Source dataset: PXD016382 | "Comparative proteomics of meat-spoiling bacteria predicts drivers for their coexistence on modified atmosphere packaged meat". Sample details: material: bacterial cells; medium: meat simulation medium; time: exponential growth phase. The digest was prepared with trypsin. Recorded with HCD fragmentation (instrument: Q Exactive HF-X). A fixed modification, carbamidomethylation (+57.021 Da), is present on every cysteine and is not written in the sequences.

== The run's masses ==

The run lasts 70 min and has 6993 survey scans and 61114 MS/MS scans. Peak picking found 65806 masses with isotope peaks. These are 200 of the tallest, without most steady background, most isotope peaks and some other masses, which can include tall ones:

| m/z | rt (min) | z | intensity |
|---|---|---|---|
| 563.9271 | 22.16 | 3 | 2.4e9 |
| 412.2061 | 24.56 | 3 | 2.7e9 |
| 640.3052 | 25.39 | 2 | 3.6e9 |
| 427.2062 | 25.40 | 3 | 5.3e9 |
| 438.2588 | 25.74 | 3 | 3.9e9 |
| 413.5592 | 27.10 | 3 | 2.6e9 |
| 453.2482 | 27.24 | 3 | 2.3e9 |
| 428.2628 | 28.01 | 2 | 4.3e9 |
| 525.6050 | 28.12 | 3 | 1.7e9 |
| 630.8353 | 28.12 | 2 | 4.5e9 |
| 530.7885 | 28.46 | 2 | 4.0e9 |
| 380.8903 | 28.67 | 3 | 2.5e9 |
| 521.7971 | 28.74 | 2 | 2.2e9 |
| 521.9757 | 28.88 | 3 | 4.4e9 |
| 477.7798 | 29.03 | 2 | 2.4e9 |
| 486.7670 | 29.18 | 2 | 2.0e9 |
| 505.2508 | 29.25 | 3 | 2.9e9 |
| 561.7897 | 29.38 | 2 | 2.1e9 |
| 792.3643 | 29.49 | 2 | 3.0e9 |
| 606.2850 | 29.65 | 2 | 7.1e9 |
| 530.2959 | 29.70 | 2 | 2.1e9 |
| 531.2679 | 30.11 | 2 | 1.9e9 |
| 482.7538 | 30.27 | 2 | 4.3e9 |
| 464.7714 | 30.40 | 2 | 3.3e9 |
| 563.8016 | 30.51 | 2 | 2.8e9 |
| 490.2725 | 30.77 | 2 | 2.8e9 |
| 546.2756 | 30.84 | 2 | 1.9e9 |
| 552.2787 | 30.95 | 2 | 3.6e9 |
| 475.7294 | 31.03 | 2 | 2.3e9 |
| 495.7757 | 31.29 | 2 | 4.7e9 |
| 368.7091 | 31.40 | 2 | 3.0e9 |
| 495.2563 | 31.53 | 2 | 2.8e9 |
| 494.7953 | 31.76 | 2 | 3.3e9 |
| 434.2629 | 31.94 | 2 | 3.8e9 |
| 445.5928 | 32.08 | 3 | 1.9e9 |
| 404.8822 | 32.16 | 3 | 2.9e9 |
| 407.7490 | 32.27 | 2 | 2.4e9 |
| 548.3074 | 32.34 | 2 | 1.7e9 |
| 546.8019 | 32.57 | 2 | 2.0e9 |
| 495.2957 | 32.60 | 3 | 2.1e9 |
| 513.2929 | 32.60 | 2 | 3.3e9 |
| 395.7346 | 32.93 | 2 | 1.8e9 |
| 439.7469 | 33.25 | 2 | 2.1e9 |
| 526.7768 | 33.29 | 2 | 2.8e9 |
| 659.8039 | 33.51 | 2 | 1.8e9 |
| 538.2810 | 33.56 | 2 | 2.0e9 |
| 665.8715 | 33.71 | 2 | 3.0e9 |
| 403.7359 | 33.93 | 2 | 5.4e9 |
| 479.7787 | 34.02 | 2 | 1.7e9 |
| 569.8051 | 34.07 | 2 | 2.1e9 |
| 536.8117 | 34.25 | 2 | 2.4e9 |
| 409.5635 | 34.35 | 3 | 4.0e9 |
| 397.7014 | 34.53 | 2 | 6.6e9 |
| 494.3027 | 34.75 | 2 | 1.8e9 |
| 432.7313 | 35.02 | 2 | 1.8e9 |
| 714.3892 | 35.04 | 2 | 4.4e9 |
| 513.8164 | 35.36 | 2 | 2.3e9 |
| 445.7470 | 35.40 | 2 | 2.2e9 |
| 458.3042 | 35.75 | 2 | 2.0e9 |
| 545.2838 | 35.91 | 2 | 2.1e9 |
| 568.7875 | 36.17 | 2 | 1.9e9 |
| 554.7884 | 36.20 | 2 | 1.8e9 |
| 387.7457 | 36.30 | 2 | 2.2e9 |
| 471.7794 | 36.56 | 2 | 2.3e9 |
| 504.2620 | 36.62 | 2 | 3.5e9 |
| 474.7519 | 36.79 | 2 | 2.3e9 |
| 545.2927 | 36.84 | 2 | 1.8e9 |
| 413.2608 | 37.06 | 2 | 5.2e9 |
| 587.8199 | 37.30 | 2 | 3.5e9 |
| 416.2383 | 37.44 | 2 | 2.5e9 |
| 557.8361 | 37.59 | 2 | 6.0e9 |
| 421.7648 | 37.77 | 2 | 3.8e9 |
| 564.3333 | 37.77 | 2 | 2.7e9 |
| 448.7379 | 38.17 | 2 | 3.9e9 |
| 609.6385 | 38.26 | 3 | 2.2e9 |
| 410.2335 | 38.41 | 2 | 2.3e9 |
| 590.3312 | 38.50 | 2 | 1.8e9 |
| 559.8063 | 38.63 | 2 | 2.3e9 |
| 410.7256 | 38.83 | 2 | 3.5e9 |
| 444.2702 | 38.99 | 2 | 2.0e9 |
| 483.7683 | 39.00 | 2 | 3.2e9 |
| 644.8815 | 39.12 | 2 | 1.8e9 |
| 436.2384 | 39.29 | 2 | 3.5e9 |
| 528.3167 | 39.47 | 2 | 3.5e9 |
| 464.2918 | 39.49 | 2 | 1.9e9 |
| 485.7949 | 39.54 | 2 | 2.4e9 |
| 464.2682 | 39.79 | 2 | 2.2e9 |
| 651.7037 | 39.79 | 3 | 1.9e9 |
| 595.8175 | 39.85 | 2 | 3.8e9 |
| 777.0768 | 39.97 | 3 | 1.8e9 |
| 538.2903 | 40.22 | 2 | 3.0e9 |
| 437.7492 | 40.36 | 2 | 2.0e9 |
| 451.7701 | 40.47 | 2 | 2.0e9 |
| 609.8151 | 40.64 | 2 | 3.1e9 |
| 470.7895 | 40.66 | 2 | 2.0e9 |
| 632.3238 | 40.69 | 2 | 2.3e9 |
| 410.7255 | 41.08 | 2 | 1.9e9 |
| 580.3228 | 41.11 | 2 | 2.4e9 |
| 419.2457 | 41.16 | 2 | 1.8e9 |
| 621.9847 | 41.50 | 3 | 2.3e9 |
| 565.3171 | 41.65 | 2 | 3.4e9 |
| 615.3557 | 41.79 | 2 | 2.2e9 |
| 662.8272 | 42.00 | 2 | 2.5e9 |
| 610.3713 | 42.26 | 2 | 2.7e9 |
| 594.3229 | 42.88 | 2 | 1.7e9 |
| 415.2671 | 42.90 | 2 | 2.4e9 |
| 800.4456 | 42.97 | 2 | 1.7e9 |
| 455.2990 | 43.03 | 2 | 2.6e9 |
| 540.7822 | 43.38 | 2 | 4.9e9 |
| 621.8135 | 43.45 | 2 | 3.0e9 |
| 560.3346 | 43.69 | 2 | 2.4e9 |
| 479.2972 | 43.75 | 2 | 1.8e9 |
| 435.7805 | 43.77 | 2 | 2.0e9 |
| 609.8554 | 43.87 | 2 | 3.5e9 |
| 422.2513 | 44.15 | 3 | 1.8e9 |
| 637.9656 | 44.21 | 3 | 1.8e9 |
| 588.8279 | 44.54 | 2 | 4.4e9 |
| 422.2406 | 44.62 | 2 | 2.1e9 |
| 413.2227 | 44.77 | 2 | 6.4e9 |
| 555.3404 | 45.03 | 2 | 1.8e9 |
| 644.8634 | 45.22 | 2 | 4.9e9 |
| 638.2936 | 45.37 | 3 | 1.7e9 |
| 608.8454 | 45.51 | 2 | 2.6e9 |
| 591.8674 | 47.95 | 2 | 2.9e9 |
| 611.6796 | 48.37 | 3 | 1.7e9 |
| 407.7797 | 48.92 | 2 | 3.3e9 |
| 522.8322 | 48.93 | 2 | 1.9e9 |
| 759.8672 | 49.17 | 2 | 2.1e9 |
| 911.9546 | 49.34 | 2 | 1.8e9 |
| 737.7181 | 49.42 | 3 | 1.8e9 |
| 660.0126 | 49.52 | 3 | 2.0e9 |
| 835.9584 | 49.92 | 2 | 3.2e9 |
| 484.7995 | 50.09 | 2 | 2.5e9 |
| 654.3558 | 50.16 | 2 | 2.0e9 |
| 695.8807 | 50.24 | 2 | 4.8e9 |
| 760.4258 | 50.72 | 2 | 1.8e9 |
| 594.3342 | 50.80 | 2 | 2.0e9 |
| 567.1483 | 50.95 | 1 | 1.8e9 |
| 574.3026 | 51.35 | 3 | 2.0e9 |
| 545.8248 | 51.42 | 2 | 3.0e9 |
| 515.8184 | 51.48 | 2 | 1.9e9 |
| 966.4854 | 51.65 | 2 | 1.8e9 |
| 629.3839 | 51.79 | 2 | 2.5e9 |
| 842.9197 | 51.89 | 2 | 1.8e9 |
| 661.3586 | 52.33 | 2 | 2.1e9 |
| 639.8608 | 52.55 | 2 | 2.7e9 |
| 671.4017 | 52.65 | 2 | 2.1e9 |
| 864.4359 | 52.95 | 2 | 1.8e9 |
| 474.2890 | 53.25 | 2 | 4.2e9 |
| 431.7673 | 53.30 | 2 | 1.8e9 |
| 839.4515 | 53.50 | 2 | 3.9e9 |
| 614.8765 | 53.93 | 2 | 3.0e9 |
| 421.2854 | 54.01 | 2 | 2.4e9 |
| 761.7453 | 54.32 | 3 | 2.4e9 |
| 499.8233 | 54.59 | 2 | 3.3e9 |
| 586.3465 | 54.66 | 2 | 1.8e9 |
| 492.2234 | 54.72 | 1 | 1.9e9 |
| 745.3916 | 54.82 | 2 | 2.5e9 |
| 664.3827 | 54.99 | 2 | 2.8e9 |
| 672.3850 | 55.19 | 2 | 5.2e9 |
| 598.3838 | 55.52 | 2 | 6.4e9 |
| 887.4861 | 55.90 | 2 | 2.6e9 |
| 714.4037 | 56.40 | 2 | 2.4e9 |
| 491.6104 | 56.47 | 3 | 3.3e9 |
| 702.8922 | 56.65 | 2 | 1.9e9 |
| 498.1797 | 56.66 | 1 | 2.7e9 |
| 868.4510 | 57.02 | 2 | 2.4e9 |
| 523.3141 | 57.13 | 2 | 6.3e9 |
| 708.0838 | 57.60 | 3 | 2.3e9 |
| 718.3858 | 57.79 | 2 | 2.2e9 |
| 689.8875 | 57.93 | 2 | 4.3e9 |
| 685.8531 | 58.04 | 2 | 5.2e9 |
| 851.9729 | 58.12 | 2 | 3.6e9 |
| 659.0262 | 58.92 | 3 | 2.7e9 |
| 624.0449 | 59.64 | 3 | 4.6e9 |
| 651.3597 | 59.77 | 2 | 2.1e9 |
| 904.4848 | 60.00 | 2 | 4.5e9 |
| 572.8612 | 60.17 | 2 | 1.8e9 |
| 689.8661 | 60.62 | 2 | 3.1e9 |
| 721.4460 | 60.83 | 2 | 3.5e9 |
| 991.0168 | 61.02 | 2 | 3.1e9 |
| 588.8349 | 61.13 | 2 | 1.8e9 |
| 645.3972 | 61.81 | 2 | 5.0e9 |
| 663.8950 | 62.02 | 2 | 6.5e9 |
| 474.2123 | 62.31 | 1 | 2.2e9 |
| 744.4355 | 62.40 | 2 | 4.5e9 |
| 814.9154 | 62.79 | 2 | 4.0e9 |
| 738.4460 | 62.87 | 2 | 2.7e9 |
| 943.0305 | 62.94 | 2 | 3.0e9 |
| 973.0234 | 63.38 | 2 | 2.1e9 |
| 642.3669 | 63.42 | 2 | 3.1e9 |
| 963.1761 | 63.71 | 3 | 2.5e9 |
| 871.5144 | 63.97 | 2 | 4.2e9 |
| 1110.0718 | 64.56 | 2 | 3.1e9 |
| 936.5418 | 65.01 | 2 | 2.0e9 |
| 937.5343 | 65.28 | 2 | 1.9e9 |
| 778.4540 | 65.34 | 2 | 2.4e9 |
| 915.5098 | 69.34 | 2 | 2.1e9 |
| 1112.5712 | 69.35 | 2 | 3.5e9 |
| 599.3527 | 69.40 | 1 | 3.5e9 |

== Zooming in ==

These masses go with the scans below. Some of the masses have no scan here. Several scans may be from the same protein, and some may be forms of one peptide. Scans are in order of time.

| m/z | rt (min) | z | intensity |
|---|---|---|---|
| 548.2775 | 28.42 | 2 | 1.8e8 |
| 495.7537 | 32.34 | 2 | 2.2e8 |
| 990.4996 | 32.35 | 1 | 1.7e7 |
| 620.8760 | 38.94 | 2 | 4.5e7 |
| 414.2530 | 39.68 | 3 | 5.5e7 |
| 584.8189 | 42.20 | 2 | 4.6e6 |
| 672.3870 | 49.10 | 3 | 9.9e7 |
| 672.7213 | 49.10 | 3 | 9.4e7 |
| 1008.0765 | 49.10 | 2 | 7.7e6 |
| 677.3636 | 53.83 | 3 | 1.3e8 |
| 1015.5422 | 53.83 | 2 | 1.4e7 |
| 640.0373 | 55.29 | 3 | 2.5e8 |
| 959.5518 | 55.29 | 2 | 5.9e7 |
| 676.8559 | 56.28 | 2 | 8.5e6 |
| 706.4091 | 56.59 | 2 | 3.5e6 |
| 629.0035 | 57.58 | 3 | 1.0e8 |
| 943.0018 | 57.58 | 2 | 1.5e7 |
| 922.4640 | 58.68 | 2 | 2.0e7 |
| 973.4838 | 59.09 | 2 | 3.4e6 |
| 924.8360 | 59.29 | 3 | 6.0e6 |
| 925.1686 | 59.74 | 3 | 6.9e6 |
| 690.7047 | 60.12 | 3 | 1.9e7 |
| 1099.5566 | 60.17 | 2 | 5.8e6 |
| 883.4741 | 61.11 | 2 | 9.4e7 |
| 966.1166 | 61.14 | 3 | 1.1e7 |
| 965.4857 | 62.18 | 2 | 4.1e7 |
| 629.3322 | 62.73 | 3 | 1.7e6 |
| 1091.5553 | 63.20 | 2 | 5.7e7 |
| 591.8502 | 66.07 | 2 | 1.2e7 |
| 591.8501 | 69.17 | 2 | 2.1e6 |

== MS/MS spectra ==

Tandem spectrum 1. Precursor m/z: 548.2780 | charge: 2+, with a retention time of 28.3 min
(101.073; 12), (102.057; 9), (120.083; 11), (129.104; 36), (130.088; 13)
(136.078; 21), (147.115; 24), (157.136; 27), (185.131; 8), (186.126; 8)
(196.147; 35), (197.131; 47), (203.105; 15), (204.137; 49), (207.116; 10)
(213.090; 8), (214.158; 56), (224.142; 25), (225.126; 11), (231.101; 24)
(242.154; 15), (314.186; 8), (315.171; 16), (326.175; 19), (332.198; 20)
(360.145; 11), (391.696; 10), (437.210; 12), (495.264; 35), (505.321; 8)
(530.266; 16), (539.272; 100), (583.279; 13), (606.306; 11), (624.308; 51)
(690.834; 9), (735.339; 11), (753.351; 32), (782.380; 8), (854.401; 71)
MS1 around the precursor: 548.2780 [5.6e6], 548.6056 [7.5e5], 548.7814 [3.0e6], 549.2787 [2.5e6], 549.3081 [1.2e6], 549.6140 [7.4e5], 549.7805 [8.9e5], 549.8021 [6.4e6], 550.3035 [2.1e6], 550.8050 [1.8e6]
Possible peptides:
1. QLTEEYQGK [99%]
Ion assignments: 101.073: a(1) | 102.057: imm. E | 129.104: y(1)-H2O | 130.088: y(1)-NH3 | 136.078: imm. Y | 147.115: y(1) | 186.126: y(2)-H2O | 203.105: TE-CO internal | 204.137: y(2) | 213.090: TE-H2O internal | 214.158: a(2) | 224.142: b(2)-H2O | 225.126: b(2)-NH3 | 231.101: TE internal | 242.154: b(2) | 314.186: y(3)-H2O | 315.171: y(3)-NH3 | 326.175: b(3)-NH3 | 332.198: y(3) | 360.145: TEE internal | 495.264: y(4) | 539.272: precursor-H2O++ | 583.279: b(5)-H2O | 624.308: y(5) | 735.339: y(6)-H2O | 753.351: y(6) | 854.401: y(7)

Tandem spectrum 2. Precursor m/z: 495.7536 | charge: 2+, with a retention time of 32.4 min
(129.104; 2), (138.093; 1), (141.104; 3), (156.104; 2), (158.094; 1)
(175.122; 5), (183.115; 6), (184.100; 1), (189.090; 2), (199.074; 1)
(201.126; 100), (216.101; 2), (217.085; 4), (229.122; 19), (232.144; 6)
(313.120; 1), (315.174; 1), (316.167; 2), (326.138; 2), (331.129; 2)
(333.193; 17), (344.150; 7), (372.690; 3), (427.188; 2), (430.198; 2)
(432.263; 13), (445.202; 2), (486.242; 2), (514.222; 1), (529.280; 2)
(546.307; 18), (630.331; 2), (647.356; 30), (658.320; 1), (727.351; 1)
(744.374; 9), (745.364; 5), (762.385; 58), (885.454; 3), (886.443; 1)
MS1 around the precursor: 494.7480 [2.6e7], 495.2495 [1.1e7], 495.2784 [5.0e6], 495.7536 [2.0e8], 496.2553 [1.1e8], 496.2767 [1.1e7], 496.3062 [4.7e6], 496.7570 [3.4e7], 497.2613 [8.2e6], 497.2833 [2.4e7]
Possible peptides:
1. DLDTNVTGR [99%]
Ion assignments: 158.094: y(1)-NH3 | 175.122: y(1) | 189.090: DT-CO internal | 199.074: DT-H2O internal | 201.126: a(2) | 216.101: TN internal | 217.085: DT internal | 229.122: b(2) | 232.144: y(2) | 313.120: DTN-H2O internal | 315.174: y(6)-H2O++ | 316.167: y(3)-NH3 | 326.138: b(3)-H2O | 331.129: DTN internal | 333.193: y(3) | 344.150: b(3) | 372.690: y(7)-H2O++ | 427.188: b(4)-H2O | 430.198: DTNV internal | 432.263: y(4) | 445.202: b(4) | 529.280: y(5)-NH3 | 546.307: y(5) | 630.331: y(6)-NH3 | 647.356: y(6) | 658.320: b(6) | 744.374: y(7)-H2O | 745.364: y(7)-NH3 | 762.385: y(7)

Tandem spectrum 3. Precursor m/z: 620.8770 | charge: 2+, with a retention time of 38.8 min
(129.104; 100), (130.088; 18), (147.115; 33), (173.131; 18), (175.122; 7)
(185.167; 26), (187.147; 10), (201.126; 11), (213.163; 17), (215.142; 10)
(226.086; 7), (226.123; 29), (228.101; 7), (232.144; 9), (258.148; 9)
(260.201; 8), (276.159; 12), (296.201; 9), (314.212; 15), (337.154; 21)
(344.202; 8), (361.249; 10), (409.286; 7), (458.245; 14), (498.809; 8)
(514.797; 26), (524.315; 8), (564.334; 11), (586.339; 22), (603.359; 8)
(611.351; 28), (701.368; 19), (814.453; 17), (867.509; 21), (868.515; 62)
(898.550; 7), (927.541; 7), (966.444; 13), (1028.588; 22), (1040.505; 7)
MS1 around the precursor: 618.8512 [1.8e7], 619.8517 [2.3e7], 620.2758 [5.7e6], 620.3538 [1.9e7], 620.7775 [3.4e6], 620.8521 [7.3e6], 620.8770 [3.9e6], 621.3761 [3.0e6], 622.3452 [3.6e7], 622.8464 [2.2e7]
Possible peptides:
1. IVTLLDKPEGR [50%]
2. LVTLLDKPEGR [50%]
I/L variants: identical fragment masses.
Ion assignments (first sequence): 175.122: y(1) | 185.167: a(2) | 213.163: b(2) | 232.144: y(2) | 296.201: b(3)-H2O | 314.212: b(3) | 409.286: b(4)-H2O | 458.245: y(4) | 514.797: y(9)++ | 564.334: y(10)++ | 586.339: y(5) | 701.368: y(6) | 814.453: y(7) | 927.541: y(8) | 1028.588: y(9)

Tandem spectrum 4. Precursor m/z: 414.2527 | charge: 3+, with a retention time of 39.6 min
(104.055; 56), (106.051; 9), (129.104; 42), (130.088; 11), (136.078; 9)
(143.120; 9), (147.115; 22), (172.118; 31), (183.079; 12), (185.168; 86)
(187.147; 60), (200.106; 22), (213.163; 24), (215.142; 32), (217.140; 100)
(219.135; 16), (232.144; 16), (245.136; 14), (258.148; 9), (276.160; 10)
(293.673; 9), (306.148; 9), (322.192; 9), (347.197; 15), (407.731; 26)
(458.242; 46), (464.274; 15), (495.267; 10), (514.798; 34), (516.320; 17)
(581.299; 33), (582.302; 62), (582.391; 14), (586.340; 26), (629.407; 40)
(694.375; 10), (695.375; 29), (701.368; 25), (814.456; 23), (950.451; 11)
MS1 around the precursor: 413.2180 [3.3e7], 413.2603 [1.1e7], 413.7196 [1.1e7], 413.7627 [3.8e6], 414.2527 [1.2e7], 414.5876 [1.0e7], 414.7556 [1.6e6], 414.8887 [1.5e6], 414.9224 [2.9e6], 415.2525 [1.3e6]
Possible peptides:
1. IVTLLDKPEGR [50%]
2. LVTLLDKPEGR [50%]
I/L variants: identical fragment masses.
Ion assignments (first sequence): 185.168: a(2) | 213.163: b(2) | 232.144: y(2) | 293.673: y(5)++ | 407.731: y(7)++ | 458.242: y(4) | 464.274: y(8)++ | 514.798: y(9)++ | 586.340: y(5) | 701.368: y(6) | 814.456: y(7)

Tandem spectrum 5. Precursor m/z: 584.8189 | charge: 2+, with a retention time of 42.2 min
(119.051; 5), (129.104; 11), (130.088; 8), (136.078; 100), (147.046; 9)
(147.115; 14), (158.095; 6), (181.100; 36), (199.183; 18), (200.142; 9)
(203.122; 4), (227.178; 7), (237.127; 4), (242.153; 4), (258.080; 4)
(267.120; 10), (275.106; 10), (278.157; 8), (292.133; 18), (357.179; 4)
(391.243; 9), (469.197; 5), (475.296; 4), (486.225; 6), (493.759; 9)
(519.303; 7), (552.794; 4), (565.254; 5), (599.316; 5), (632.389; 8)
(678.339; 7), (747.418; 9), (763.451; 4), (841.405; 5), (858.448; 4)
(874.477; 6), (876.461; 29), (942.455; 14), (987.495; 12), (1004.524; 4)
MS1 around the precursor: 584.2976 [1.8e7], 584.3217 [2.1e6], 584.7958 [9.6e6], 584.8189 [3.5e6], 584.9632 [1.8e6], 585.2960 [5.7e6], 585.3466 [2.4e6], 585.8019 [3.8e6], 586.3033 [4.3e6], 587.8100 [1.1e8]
Possible peptides:
1. LLTYIDDTSK [99%]
Ion assignments: 129.104: y(1)-H2O | 130.088: y(1)-NH3 | 136.078: imm. Y | 147.115: y(1) | 199.183: a(2) | 227.178: b(2) | 565.254: y(5) | 678.339: y(6) | 841.405: y(7) | 942.455: y(8)
Likely co-fragmented peptide: YQEDIQLMK (2+), giving 278.157: y(2) | 292.133: b(2) | 391.243: y(3) | 519.303: y(4) | 632.389: y(5) | 747.418: y(6) | 876.461: y(7) | 1004.524: y(8)

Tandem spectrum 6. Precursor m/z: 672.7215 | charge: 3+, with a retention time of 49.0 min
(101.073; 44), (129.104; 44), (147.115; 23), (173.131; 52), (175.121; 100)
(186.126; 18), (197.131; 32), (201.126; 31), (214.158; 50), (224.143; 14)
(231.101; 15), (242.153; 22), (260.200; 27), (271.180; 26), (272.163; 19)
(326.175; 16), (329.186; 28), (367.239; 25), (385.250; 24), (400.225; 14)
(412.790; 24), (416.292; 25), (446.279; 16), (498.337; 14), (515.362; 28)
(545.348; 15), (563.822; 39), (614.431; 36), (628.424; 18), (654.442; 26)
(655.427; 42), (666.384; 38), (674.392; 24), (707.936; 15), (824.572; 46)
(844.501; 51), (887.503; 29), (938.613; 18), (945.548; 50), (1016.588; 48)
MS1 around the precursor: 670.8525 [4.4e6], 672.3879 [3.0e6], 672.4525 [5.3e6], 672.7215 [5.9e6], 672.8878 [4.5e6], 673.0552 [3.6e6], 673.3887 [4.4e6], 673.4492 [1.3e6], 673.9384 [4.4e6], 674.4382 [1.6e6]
Possible peptides:
1. QLTEEYQGKNPLVVGVLK with an M+1 precursor [99%]
Ion assignments: 101.073: a(1) | 129.104: y(1)-H2O | 147.115: y(1) | 214.158: a(2) | 224.143: b(2)-H2O | 242.153: b(2) | 260.200: y(2) | 326.175: b(3)-NH3 | 412.790: y(8)++ | 416.292: y(4) | 498.337: y(5)-NH3 | 515.362: y(5) | 614.431: y(6) | 666.384: precursor-H2O+++ | 707.936: y(13)++ | 824.572: y(8) | 887.503: y(16)++ | 938.613: y(9)

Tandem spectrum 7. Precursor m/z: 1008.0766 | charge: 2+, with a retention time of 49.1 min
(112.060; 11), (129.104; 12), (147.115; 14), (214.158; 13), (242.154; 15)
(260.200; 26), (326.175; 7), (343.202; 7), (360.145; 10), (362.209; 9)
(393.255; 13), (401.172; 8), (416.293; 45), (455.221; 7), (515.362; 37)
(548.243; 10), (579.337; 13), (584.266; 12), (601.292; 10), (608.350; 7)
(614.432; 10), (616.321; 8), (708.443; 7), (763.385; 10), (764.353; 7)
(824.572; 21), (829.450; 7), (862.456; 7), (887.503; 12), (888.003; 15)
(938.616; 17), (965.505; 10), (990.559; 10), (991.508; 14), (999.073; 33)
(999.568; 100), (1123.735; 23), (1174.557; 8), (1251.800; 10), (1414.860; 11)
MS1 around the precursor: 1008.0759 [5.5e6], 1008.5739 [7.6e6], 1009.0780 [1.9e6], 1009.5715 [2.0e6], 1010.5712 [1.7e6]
Relative to scan 1, this peptide measures about 919.60 Da heavier. Shared peaks include scan 1's b(2) and y(1). Shifted by that mass: that scan's y(2) to 1123.735 (y(11) here), y(3) to 1251.800 (y(12) here), y(4) to 1414.860 (y(13) here).
Possible peptides:
1. QLTEEYQGKNPLVVGVLK [99%]
Ion assignments: 129.104: y(1)-H2O | 147.115: y(1) | 214.158: a(2) | 242.154: b(2) | 260.200: y(2) | 326.175: b(3)-NH3 | 343.202: b(3) | 360.145: TEE internal | 416.293: y(4) | 455.221: b(4)-NH3 | 515.362: y(5) | 584.266: b(5)-NH3 | 601.292: b(5) | 614.432: y(6) | 764.353: b(6) | 824.572: y(8) | 887.503: y(16)++ | 888.003: y(16)++ isotope | 938.616: y(9) | 999.073: precursor-H2O++ | 999.568: precursor-NH3++ | 1123.735: y(11) | 1174.557: b(10)-NH3 | 1251.800: y(12) | 1414.860: y(13)

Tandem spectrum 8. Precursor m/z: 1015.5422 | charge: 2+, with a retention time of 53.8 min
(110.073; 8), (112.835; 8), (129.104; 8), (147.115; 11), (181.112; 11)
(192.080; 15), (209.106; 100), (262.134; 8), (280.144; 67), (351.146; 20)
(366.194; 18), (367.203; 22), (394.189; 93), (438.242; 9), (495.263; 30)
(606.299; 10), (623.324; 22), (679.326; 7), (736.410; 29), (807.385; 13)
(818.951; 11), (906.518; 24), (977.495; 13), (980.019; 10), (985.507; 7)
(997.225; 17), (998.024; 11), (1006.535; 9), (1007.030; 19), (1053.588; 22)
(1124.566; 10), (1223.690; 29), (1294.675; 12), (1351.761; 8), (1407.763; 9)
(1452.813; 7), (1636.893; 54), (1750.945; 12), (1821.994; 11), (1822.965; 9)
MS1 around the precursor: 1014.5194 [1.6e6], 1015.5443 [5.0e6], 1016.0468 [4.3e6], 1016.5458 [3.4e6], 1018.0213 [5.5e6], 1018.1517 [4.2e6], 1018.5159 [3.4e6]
Possible peptides:
1. AHANPSTQGLFGIIQGAGYK [99%]
Ion assignments: 110.073: imm. H | 129.104: y(1)-H2O | 147.115: y(1) | 181.112: a(2) | 209.106: b(2) | 262.134: b(3)-H2O | 280.144: b(3) | 366.194: a(4) | 367.203: y(3) | 394.189: b(4) | 438.242: y(4) | 495.263: y(5) | 606.299: y(6)-NH3 | 623.324: y(6) | 679.326: b(7) | 736.410: y(7) | 807.385: b(8) | 818.951: y(16)++ | 906.518: y(9) | 977.495: b(10) | 980.019: y(19)++ | 1006.535: precursor-H2O++ | 1007.030: precursor-NH3++ | 1053.588: y(10) | 1124.566: b(11) | 1223.690: y(12) | 1294.675: b(13) | 1351.761: y(13) | 1407.763: b(14) | 1452.813: y(14) | 1636.893: y(16) | 1750.945: y(17)

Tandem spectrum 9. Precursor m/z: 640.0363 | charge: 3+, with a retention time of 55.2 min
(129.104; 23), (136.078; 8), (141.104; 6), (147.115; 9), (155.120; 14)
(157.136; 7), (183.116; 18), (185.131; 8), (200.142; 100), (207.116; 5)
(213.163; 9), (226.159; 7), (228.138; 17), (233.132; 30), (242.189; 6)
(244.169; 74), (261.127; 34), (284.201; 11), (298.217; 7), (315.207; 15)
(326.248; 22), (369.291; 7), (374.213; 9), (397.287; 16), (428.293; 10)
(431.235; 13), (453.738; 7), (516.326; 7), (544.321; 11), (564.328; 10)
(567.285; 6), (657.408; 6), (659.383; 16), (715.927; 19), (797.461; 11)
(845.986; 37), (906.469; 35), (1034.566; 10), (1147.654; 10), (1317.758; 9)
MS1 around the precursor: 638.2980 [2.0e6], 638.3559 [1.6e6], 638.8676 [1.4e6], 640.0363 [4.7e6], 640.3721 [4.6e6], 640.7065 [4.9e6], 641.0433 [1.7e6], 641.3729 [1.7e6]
Possible peptides:
1. NLPYIGILKPEIYQEK [99%]
Ion assignments: 129.104: y(1)-H2O | 136.078: imm. Y | 147.115: y(1) | 200.142: a(2) | 226.159: KP internal | 228.138: b(2) | 233.132: PY-CO internal | 242.189: LK internal | 261.127: PY internal | 284.201: IGI internal | 374.213: LPY internal | 397.287: IGIL internal | 431.235: PYIG internal | 453.738: y(7)++ | 544.321: PYIGI internal | 564.328: y(14)+++ | 567.285: y(4) | 657.408: PYIGIL internal | 659.383: y(11)++ | 715.927: y(12)++ | 797.461: y(13)++ | 845.986: y(14)++ | 906.469: y(7) | 1034.566: y(8) | 1147.654: y(9) | 1317.758: y(11)

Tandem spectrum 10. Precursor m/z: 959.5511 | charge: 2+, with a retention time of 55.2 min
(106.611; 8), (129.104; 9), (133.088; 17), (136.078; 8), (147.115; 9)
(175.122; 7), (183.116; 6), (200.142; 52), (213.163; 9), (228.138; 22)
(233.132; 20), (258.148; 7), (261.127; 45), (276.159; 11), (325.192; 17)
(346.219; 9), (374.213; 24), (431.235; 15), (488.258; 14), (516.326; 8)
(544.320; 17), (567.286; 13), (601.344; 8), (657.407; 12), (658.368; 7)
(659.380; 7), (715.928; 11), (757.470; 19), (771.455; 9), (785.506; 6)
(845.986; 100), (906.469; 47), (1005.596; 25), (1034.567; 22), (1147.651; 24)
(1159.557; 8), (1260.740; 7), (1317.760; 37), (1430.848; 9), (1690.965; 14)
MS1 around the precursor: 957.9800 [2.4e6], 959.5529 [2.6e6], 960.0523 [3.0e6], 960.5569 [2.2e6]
The same neutral mass as scan 9, in a different charge state and at about the same time. Shared peaks include scan 9's y(4), y(7), y(8), y(9), y(11), y(11)++, y(12)++ and y(14)++.
Possible peptides:
1. NLPYIGILKPEIYQEK [99%]
Ion assignments: 129.104: y(1)-H2O | 136.078: imm. Y | 147.115: y(1) | 200.142: a(2) | 228.138: b(2) | 233.132: PY-CO internal | 258.148: y(2)-H2O | 261.127: PY internal | 276.159: y(2) | 325.192: b(3) | 374.213: LPY internal | 431.235: PYIG internal | 488.258: b(4) | 544.320: PYIGI internal | 567.286: y(4) | 601.344: b(5) | 657.407: PYIGIL internal | 658.368: b(6) | 659.380: y(11)++ | 715.928: y(12)++ | 771.455: b(7) | 845.986: y(14)++ | 906.469: y(7) | 1034.567: y(8) | 1147.651: y(9) | 1260.740: y(10) | 1317.760: y(11) | 1430.848: y(12) | 1690.965: y(14)

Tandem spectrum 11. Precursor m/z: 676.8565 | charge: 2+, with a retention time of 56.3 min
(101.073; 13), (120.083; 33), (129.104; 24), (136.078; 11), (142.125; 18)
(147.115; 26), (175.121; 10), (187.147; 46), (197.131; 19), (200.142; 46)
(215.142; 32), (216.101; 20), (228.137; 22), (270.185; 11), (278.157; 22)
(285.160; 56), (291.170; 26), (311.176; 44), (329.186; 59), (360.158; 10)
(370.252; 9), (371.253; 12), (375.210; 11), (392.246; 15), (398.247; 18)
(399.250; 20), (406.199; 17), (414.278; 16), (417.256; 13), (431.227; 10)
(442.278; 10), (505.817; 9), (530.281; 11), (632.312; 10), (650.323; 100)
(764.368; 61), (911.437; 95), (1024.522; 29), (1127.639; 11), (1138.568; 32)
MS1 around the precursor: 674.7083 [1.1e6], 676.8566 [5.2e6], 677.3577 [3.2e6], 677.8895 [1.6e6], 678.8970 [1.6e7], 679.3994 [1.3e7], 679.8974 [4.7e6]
Possible peptides:
1. LTNLFNPFDGSK [99%]
Ion assignments: 120.083: imm. F | 129.104: y(1)-H2O | 147.115: y(1) | 187.147: a(2) | 197.131: b(2)-H2O | 200.142: NL-CO internal | 215.142: b(2) | 216.101: TN internal | 228.137: NL internal | 291.170: y(3) | 311.176: b(3)-H2O | 329.186: b(3) | 360.158: PFD internal | 375.210: NLF internal | 406.199: y(4) | 632.312: y(6)-H2O | 650.323: y(6) | 764.368: y(7) | 911.437: y(8) | 1024.522: y(9) | 1138.568: y(10)

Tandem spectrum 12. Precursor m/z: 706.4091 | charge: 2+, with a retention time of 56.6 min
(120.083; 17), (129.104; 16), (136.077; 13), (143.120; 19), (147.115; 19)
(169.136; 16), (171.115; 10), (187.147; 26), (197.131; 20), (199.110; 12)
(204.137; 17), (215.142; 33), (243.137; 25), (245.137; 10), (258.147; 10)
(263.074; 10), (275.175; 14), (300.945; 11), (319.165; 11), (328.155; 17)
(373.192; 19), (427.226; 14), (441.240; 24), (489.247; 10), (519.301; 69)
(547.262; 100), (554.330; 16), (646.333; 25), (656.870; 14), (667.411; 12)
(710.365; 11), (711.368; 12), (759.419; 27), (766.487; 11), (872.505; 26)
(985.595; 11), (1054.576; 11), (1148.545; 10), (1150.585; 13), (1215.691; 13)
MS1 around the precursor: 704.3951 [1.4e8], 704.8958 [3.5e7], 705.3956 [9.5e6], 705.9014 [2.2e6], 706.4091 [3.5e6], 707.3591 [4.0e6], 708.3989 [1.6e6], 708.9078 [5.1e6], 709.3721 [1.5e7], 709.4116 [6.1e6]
Possible peptides:
1. VPTELILVPMDGK [99%]
Ion assignments: 129.104: y(1)-H2O | 147.115: y(1) | 169.136: a(2) | 197.131: b(2) | 204.137: y(2) | 319.165: y(3) | 328.155: PTE internal | 427.226: b(4) | 441.240: PTEL internal | 547.262: y(5) | 554.330: PTELI internal | 646.333: y(6) | 656.870: y(12)++ | 667.411: PTELIL internal | 759.419: y(7) | 766.487: b(7) | 872.505: y(8) | 985.595: y(9) | 1215.691: y(11)

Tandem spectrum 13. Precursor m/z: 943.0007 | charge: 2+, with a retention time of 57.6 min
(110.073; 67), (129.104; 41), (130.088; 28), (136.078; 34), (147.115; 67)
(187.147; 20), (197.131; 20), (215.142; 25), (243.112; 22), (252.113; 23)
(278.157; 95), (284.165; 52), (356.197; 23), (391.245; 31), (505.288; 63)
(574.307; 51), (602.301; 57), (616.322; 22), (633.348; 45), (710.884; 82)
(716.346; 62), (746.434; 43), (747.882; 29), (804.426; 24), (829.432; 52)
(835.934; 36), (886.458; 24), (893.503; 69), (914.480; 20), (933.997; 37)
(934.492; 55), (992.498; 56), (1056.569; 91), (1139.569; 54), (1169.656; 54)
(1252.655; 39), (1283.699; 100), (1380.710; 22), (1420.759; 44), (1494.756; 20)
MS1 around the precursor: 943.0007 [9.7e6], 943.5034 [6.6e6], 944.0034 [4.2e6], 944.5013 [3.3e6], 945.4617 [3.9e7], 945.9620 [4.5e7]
Possible peptides:
1. LTSYHNLYFLQNLMK [99%]
Ion assignments: 110.073: imm. H | 129.104: y(1)-H2O | 130.088: y(1)-NH3 | 136.078: imm. Y | 147.115: y(1) | 187.147: a(2) | 197.131: b(2)-H2O | 215.142: b(2) | 243.112: QN internal | 252.113: HN internal | 278.157: y(2) | 284.165: b(3)-H2O | 356.197: LQN internal | 391.245: y(3) | 505.288: y(4) | 574.307: a(5) | 602.301: b(5) | 616.322: y(5)-NH3 | 633.348: y(5) | 710.884: y(11)++ | 716.346: b(6) | 746.434: y(6) | 747.882: b(12)++ | 804.426: b(13)++ | 829.432: b(7) | 835.934: y(13)++ | 886.458: y(14)++ | 893.503: y(7) | 933.997: precursor-H2O++ | 934.492: precursor-NH3++ | 992.498: b(8) | 1056.569: y(8) | 1139.569: b(9) | 1169.656: y(9) | 1252.655: b(10) | 1283.699: y(10) | 1380.710: b(11) | 1420.759: y(11) | 1494.756: b(12)

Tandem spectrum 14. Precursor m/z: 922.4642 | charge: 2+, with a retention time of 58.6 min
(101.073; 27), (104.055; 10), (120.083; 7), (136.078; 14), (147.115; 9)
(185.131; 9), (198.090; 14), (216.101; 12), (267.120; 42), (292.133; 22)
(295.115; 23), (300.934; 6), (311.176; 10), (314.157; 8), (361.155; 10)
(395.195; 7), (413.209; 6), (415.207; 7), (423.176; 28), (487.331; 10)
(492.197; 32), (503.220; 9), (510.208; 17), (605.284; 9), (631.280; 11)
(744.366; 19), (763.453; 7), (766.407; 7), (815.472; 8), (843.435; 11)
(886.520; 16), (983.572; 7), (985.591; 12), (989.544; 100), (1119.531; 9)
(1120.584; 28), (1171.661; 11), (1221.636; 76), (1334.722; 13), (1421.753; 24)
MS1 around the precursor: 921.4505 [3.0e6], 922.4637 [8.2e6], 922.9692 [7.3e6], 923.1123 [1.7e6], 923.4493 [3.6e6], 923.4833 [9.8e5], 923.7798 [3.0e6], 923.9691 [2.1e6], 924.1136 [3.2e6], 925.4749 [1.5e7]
Possible peptides:
1. MYQSITMPEFEQLVK [99%]
Ion assignments: 101.073: imm. Q | 104.055: imm. M | 120.083: imm. F | 136.078: imm. Y | 147.115: y(1) | 198.090: QS-H2O internal | 216.101: QS internal | 267.120: a(2) | 292.133: YQ internal | 295.115: b(2) | 423.176: b(3) | 487.331: y(4) | 492.197: b(4)-H2O | 503.220: PEFE internal | 510.208: b(4) | 605.284: b(5)-H2O | 631.280: PEFEQ internal | 744.366: PEFEQL internal | 763.453: y(6) | 766.407: y(13)-H2O++ | 989.544: y(8) | 1120.584: y(9) | 1221.636: y(10) | 1334.722: y(11) | 1421.753: y(12)

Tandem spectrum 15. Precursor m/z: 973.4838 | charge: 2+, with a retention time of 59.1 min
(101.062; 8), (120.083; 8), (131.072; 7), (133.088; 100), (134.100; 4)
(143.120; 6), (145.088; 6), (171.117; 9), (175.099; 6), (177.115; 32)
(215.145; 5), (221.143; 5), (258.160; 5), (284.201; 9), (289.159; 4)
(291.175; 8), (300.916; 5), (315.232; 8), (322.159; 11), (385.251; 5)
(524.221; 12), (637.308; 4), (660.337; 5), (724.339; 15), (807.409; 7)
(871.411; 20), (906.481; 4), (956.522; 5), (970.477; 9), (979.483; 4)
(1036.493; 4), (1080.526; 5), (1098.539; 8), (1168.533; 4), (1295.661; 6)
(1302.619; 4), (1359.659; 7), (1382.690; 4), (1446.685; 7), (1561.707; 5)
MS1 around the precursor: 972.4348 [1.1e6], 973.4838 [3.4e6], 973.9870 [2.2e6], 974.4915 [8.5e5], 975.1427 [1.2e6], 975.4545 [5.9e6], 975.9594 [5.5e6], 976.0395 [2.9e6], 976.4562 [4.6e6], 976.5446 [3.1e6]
Possible peptides:
1. GILTDSGGFQVFSLSDM(ox)R [99%]
Ion assignments: 120.083: imm. F | 143.120: a(2) | 171.117: b(2) | 258.160: y(2)-CH4SO | 284.201: b(3) | 322.159: y(2) | 385.251: b(4) | 524.221: y(4) | 637.308: y(5) | 660.337: y(6)-CH4SO | 724.339: y(6) | 807.409: y(7)-CH4SO | 871.411: y(7) | 906.481: y(8)-CH4SO | 970.477: y(8) | 1080.526: y(9)-H2O | 1098.539: y(9) | 1295.661: y(12)-CH4SO | 1302.619: y(11) | 1359.659: y(12) | 1382.690: y(13)-CH4SO | 1446.685: y(13) | 1561.707: y(14)

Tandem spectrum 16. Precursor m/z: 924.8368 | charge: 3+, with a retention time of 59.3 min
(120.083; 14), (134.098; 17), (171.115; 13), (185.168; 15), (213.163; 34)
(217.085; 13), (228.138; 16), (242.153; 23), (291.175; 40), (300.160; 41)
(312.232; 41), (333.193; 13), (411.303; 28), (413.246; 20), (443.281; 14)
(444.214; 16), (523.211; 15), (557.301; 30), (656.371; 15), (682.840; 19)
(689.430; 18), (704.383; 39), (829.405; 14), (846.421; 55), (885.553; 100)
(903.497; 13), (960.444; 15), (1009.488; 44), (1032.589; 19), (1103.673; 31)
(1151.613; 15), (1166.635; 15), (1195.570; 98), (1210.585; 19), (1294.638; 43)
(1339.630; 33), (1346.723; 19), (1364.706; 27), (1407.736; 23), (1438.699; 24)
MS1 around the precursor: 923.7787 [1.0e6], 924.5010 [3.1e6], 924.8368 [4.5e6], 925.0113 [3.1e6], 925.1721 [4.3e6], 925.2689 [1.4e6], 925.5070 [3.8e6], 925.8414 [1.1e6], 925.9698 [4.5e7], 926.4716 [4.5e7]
Possible peptides:
1. LGEIITPHGTFPTPMFM(ox)PVGTLATVK with an M+1 precursor [85%]
2. another sequence or form [15%]
Ion assignments: 120.083: imm. F | 171.115: b(2) | 300.160: b(3) | 413.246: b(4) | 443.281: y(9)++ | 523.211: PMFM(ox) internal | 689.430: y(7) | 704.383: y(13)++ | 885.553: y(9) | 1032.589: y(10) | 1166.635: b(11) | 1346.723: b(13)-H2O

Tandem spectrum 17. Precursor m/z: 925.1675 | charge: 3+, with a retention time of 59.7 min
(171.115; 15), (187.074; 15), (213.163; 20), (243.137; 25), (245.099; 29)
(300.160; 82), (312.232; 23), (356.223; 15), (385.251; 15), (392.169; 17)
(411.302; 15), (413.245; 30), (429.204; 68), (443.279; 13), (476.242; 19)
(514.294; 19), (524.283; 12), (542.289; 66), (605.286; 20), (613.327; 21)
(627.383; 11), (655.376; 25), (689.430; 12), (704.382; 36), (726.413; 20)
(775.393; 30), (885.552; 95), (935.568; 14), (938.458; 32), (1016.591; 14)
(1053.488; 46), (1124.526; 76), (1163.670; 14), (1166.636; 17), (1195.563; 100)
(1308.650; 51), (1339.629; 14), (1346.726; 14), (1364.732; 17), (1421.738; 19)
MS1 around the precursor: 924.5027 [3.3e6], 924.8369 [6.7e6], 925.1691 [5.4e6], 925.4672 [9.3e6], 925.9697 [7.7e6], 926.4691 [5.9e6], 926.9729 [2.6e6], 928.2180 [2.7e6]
Possible peptides:
1. LGEIITPHGTFPTPM(ox)FMPVGTLATVK with an M+2 precursor [90%]
Ion assignments: 171.115: b(2) | 300.160: b(3) | 356.223: EII internal | 385.251: a(4) | 392.169: PM(ox)F internal | 413.245: b(4) | 443.279: y(9)++ | 627.383: b(6) | 689.430: y(7) | 704.382: y(13)++ | 885.552: y(9) | 1016.591: y(10) | 1163.670: y(11) | 1166.636: b(11) | 1346.726: b(13)-H2O | 1364.732: b(13)

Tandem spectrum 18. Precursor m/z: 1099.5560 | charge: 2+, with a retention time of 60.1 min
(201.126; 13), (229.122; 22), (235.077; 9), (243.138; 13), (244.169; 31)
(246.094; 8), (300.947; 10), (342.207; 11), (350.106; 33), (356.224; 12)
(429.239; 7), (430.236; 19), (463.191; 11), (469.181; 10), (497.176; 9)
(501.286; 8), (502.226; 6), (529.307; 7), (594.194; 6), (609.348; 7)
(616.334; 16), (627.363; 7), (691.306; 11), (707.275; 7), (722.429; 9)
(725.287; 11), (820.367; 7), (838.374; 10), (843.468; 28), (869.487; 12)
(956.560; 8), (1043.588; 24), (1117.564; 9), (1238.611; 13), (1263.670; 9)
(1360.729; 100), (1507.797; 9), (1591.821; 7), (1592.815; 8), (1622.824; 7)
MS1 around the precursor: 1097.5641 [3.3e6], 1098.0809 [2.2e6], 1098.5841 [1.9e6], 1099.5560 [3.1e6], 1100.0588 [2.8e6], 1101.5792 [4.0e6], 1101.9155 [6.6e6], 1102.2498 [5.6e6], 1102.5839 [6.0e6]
Possible peptides:
1. DLISM(ox)DFPGYSIGGLSVGEPK [99%]
Ion assignments: 201.126: a(2) | 229.122: b(2) | 235.077: SM(ox) internal | 244.169: y(2) | 342.207: b(3) | 350.106: SM(ox)D internal | 429.239: b(4) | 430.236: y(4) | 463.191: ISM(ox)D internal | 497.176: SM(ox)DF internal | 529.307: y(5) | 616.334: y(6) | 691.306: b(6) | 820.367: b(7)-H2O | 838.374: b(7) | 843.468: y(9) | 956.560: y(10) | 1043.588: y(11) | 1263.670: y(13) | 1360.729: y(14) | 1507.797: y(15) | 1622.824: y(16)

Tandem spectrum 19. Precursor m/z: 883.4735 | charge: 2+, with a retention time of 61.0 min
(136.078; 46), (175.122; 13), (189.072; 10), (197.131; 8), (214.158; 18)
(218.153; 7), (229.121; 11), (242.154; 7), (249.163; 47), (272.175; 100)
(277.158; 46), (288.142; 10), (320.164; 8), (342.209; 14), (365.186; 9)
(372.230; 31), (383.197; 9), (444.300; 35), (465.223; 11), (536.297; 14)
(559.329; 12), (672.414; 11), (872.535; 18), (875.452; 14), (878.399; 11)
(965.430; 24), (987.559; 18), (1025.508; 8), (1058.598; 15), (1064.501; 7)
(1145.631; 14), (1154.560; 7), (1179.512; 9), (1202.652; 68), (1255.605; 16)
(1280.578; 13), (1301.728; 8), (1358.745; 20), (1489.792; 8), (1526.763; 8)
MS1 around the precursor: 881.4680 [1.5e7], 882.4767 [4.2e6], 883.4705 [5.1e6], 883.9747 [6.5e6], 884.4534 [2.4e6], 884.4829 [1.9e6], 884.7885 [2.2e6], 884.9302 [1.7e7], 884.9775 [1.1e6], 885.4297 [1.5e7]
Possible peptides:
1. YLMGVGSADSLIDGVIR [99%]
Ion assignments: 136.078: imm. Y | 175.122: y(1) | 189.072: MG internal | 229.121: ID internal | 249.163: a(2) | 277.158: b(2) | 288.142: MGV internal | 342.209: LID internal | 444.300: y(4) | 465.223: b(4) | 559.329: y(5) | 672.414: y(6) | 872.535: y(8) | 987.559: y(9) | 1058.598: y(10) | 1145.631: y(11) | 1202.652: y(12) | 1301.728: y(13) | 1358.745: y(14) | 1489.792: y(15)

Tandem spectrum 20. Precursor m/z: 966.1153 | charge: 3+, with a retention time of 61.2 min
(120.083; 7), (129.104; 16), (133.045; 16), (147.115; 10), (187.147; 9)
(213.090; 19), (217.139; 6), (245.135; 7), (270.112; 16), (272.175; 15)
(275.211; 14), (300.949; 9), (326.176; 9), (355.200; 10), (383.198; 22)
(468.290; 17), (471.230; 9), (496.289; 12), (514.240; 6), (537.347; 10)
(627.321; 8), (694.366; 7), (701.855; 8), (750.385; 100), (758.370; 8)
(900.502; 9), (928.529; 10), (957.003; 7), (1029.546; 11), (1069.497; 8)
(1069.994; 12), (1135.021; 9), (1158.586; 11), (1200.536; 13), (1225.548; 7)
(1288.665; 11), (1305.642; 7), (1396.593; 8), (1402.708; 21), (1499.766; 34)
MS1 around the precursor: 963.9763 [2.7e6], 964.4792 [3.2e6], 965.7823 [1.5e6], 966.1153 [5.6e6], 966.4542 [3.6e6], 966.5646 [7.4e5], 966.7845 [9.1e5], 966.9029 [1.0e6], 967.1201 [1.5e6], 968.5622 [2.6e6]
Possible peptides:
1. LGPDIMMSFDECPPFEESFEYVKK with an M+1 precursor [90%]
Ion assignments: 120.083: imm. F | 129.104: y(1)-H2O | 133.045: imm. C(cam) | 147.115: y(1) | 213.090: PD internal | 217.139: IM-CO internal | 245.135: IM internal | 270.112: GPD internal | 275.211: y(2) | 326.176: PDI internal | 355.200: a(4) | 383.198: b(4) | 468.290: a(5) | 471.230: PPFE internal | 496.289: b(5) | 537.347: y(4) | 627.321: b(6) | 701.855: y(11)++ | 750.385: y(12)++ | 758.370: b(7) | 900.502: y(7) | 1029.546: y(8) | 1069.497: y(17)++ | 1069.994: y(17)++ isotope | 1135.021: y(18)++ | 1158.586: y(9) | 1200.536: y(19)++ | 1305.642: y(10) | 1396.593: b(12) | 1402.708: y(11) | 1499.766: y(12)

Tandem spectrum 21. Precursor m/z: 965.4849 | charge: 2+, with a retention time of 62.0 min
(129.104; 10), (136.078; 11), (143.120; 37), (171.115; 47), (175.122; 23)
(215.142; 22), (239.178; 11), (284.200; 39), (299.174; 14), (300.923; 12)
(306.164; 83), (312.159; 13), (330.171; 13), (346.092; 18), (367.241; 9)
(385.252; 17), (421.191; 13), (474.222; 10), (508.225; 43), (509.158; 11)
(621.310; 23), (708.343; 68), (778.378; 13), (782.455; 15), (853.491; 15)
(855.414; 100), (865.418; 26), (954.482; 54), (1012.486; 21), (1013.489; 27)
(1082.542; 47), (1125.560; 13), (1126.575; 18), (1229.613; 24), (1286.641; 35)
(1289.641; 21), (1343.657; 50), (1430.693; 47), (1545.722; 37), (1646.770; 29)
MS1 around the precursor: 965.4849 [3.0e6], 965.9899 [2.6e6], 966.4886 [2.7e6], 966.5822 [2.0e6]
Against scan 15, the neutral mass is about 16.00 Da lighter. The peaks in common include that scan's b(2), b(3) and b(4). Shifted by that mass: that scan's y(2) to 306.164, y(4) to 508.225, y(5) to 621.310, y(6) to 708.343, y(7) to 855.414.
Possible peptides:
1. GILTDSGGFQVFSLSDMR [99%]
Ion assignments: 143.120: a(2) | 171.115: b(2) | 175.122: y(1) | 215.142: LT internal | 284.200: b(3) | 306.164: y(2) | 312.159: LTD-H2O internal | 330.171: LTD internal | 367.241: b(4)-H2O | 385.252: b(4) | 421.191: y(3) | 508.225: y(4) | 621.310: y(5) | 708.343: y(6) | 855.414: y(7) | 954.482: y(8) | 1082.542: y(9) | 1229.613: y(10) | 1286.641: y(11) | 1343.657: y(12) | 1430.693: y(13) | 1545.722: y(14) | 1646.770: y(15)

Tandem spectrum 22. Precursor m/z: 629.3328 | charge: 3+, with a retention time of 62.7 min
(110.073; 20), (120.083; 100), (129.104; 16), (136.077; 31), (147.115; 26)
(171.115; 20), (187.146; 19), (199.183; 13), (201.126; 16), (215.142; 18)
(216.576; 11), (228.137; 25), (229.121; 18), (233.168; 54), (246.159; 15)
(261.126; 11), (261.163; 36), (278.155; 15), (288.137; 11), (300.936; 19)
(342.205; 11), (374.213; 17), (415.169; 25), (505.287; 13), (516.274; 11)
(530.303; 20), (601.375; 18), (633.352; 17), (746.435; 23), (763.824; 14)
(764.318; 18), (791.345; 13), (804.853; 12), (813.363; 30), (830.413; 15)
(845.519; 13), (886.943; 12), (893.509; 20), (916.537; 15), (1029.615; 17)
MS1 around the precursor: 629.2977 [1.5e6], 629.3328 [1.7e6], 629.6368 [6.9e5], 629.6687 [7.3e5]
Compared with scan 13, this peptide measures about 0.99 Da heavier. Shared peaks include that scan's b(2), y(1), y(2), y(4), y(5), y(6) and y(7). Moved by the same mass, divided by the ion's charge: scan 13's b(7) to 830.413, y(14)++ to 886.943.
Possible peptides:
1. LTSYHN(deam)LYFLQNLMK [95%]
Ion assignments: 110.073: imm. H | 120.083: imm. F | 129.104: y(1)-H2O | 136.077: imm. Y | 147.115: y(1) | 187.146: a(2) | 201.126: N(deam)L-CO internal | 215.142: b(2) | 228.137: NL internal | 229.121: N(deam)L internal | 233.168: FL-CO internal | 261.126: y(2)-NH3 | 261.163: FL internal | 278.155: y(2) | 374.213: y(3)-NH3 | 505.287: y(4) | 633.352: y(5) | 746.435: y(6) | 830.413: b(7) | 886.943: y(14)++ | 893.509: y(7)

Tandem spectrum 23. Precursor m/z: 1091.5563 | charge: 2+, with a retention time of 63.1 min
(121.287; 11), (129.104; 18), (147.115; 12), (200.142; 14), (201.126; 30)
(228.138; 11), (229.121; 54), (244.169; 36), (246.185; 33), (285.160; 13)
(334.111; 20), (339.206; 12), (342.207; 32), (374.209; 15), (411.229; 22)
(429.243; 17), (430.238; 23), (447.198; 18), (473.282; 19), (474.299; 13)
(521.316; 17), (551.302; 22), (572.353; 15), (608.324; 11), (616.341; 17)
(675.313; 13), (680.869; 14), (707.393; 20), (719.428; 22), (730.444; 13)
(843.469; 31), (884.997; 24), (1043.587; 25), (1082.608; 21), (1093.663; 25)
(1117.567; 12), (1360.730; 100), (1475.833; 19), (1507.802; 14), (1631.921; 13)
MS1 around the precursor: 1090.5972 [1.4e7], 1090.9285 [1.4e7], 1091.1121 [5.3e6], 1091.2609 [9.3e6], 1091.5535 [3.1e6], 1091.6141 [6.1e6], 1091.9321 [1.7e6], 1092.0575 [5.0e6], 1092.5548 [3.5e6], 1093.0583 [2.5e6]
Relative to scan 18, this peptide measures about 16.00 Da lighter. Recurring here: that scan's b(4), y(2), y(4), y(6), y(9), y(11), y(14) and y(15). Moved by the same mass: scan 18's b(6) to 675.313.
Possible peptides:
1. DLISMDFPGYSIGGLSVGEPK [99%]
Ion assignments: 129.104: y(1)-H2O | 147.115: y(1) | 201.126: a(2) | 228.138: IGG internal | 229.121: b(2) | 244.169: y(2) | 334.111: SMD internal | 342.207: b(3) | 411.229: b(4)-H2O | 429.243: b(4) | 430.238: y(4) | 447.198: ISMD internal | 616.341: y(6) | 675.313: b(6) | 680.869: y(14)++ | 843.469: y(9) | 1043.587: y(11) | 1360.730: y(14) | 1507.802: y(15)
Likely co-fragmented peptide: VSGGLHGVGSSVVNALSSVLDVK (2+), giving 246.185: y(2) | 474.299: y(4) | 551.302: b(6) | 608.324: b(7) | 707.393: b(8)

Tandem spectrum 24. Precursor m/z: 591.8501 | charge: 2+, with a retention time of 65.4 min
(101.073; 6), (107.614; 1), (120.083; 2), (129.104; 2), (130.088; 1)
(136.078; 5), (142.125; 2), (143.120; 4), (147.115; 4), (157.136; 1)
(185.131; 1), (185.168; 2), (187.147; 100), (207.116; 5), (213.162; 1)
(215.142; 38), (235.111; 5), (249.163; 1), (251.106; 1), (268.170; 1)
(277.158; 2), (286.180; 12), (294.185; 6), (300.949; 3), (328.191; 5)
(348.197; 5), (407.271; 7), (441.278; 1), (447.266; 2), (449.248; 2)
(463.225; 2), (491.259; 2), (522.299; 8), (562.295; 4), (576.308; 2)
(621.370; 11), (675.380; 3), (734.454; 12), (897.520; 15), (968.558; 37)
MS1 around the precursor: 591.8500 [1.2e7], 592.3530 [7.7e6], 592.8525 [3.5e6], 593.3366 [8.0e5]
Possible peptides:
1. TLAYLVDLFK [99%]
Ion assignments: 120.083: imm. F | 129.104: y(1)-H2O | 130.088: y(1)-NH3 | 136.078: imm. Y | 147.115: y(1) | 157.136: LA-CO internal | 185.131: LA internal | 185.168: LV-CO internal | 187.147: a(2) | 207.116: AY-CO internal | 213.162: LV internal | 215.142: b(2) | 235.111: AY internal | 268.170: b(3)-H2O | 277.158: y(2)-NH3 | 286.180: b(3) | 294.185: y(2) | 328.191: LVD internal | 348.197: LAY internal | 407.271: y(3) | 441.278: LVDL internal | 447.266: AYLV internal | 449.248: b(4) | 491.259: YLVD internal | 522.299: y(4) | 621.370: y(5) | 734.454: y(6) | 897.520: y(7) | 968.558: y(8)

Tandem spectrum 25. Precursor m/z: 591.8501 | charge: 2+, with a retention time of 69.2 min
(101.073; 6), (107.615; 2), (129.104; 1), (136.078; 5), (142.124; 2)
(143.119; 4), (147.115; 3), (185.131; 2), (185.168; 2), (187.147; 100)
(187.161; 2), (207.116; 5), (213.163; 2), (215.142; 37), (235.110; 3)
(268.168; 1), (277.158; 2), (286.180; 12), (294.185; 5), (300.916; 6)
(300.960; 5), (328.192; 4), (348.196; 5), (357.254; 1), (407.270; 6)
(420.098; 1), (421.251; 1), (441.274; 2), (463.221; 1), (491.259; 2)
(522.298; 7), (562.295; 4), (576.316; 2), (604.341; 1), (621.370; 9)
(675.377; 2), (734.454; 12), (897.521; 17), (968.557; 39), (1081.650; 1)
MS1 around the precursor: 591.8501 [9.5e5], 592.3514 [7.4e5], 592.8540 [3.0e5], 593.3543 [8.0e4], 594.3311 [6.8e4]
Same precursor as scan 24, but 4 min later. Recurring here: that scan's y(1), y(2), y(3), y(4), y(5), y(6), y(7) and y(8).
Possible peptides:
1. TLAYLVDLFK [99%]
Ion assignments: 129.104: y(1)-H2O | 136.078: imm. Y | 147.115: y(1) | 185.131: LA internal | 185.168: LV-CO internal | 187.147: a(2) | 207.116: AY-CO internal | 213.163: LV internal | 215.142: b(2) | 235.110: AY internal | 268.168: b(3)-H2O | 277.158: y(2)-NH3 | 286.180: b(3) | 294.185: y(2) | 328.192: LVD internal | 348.196: LAY internal | 407.270: y(3) | 441.274: LVDL internal | 491.259: YLVD internal | 522.298: y(4) | 604.341: y(5)-NH3 | 621.370: y(5) | 734.454: y(6) | 897.521: y(7) | 968.557: y(8) | 1081.650: y(9)

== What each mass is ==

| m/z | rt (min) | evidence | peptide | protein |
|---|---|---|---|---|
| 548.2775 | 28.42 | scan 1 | QLTEEYQGK | hpt |
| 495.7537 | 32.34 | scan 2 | DLDTNVTGR | hpt |
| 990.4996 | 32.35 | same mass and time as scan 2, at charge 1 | DLDTNVTGR | hpt |
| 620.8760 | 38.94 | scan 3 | IVTLLDKPEGR (I or L uncertain) | hpt |
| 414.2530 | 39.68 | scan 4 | IVTLLDKPEGR (I or L uncertain) | hpt |
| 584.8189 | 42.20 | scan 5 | LLTYIDDTSK | histidine kinase (A0A7Z8CZS7) |
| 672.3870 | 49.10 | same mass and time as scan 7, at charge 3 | QLTEEYQGKNPLVVGVLK | hpt |
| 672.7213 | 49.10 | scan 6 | QLTEEYQGKNPLVVGVLK with an M+1 precursor | hpt |
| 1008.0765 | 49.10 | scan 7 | QLTEEYQGKNPLVVGVLK | hpt |
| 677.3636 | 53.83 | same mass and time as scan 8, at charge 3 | AHANPSTQGLFGIIQGAGYK | tgt |
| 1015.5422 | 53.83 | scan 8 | AHANPSTQGLFGIIQGAGYK | tgt |
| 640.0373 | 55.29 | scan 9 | NLPYIGILKPEIYQEK | hpt |
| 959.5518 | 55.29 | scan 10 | NLPYIGILKPEIYQEK | hpt |
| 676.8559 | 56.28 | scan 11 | LTNLFNPFDGSK | histidine kinase (A0A7Z8CZS7) |
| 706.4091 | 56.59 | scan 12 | VPTELILVPMDGK | histidine kinase (A0A7Z8CZS7) |
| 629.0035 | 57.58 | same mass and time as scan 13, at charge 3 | LTSYHNLYFLQNLMK | tgt |
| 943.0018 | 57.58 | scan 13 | LTSYHNLYFLQNLMK | tgt |
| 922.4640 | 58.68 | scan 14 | MYQSITMPEFEQLVK | Rhodanese-like domain-containing protein (A0A5F0MGP4) |
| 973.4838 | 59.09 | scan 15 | GILTDSGGFQVFSLSDM(ox)R | tgt |
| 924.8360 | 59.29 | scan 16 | LGEIITPHGTFPTPMFM(ox)PVGTLATVK with an M+1 precursor | tgt |
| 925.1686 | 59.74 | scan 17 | LGEIITPHGTFPTPM(ox)FMPVGTLATVK with an M+2 precursor | tgt |
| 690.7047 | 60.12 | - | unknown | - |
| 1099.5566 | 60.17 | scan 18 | DLISM(ox)DFPGYSIGGLSVGEPK | tgt |
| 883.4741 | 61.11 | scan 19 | YLMGVGSADSLIDGVIR | tgt |
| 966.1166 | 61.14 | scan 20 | LGPDIMMSFDECPPFEESFEYVKK with an M+1 precursor | tgt |
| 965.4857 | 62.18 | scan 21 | GILTDSGGFQVFSLSDMR | tgt |
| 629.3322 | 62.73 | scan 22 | LTSYHN(deam)LYFLQNLMK | tgt |
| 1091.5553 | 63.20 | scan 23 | DLISMDFPGYSIGGLSVGEPK | tgt |
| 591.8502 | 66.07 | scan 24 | TLAYLVDLFK | hpt |
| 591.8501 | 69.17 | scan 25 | TLAYLVDLFK | hpt |

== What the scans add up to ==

- Scans 1, 2, 3, 4, 6, 7, 9, 10, 24 and 25: 6 peptides of Hypoxanthine phosphoribosyltransferase (hpt, A0A2R8A3C1). These scans cover residues 25-42, 84-92, 106-115, 124-134 and 165-180 of its 180 residues.
- Scans 5, 11 and 12: 3 peptides of histidine kinase (CKN69_03190, A0A7Z8CZS7). These scans cover residues 250-259, 774-786 and 836-847 of its 905 residues.
- Scans 8, 13, 15, 16, 17, 18, 19, 20, 21, 22 and 23: 7 peptides of Queuine tRNA-ribosyltransferase (tgt, A0A2R8A231). These scans cover residues 21-46, 92-109, 141-164, 179-198, 207-227, 248-264 and 335-349 of its 381 residues.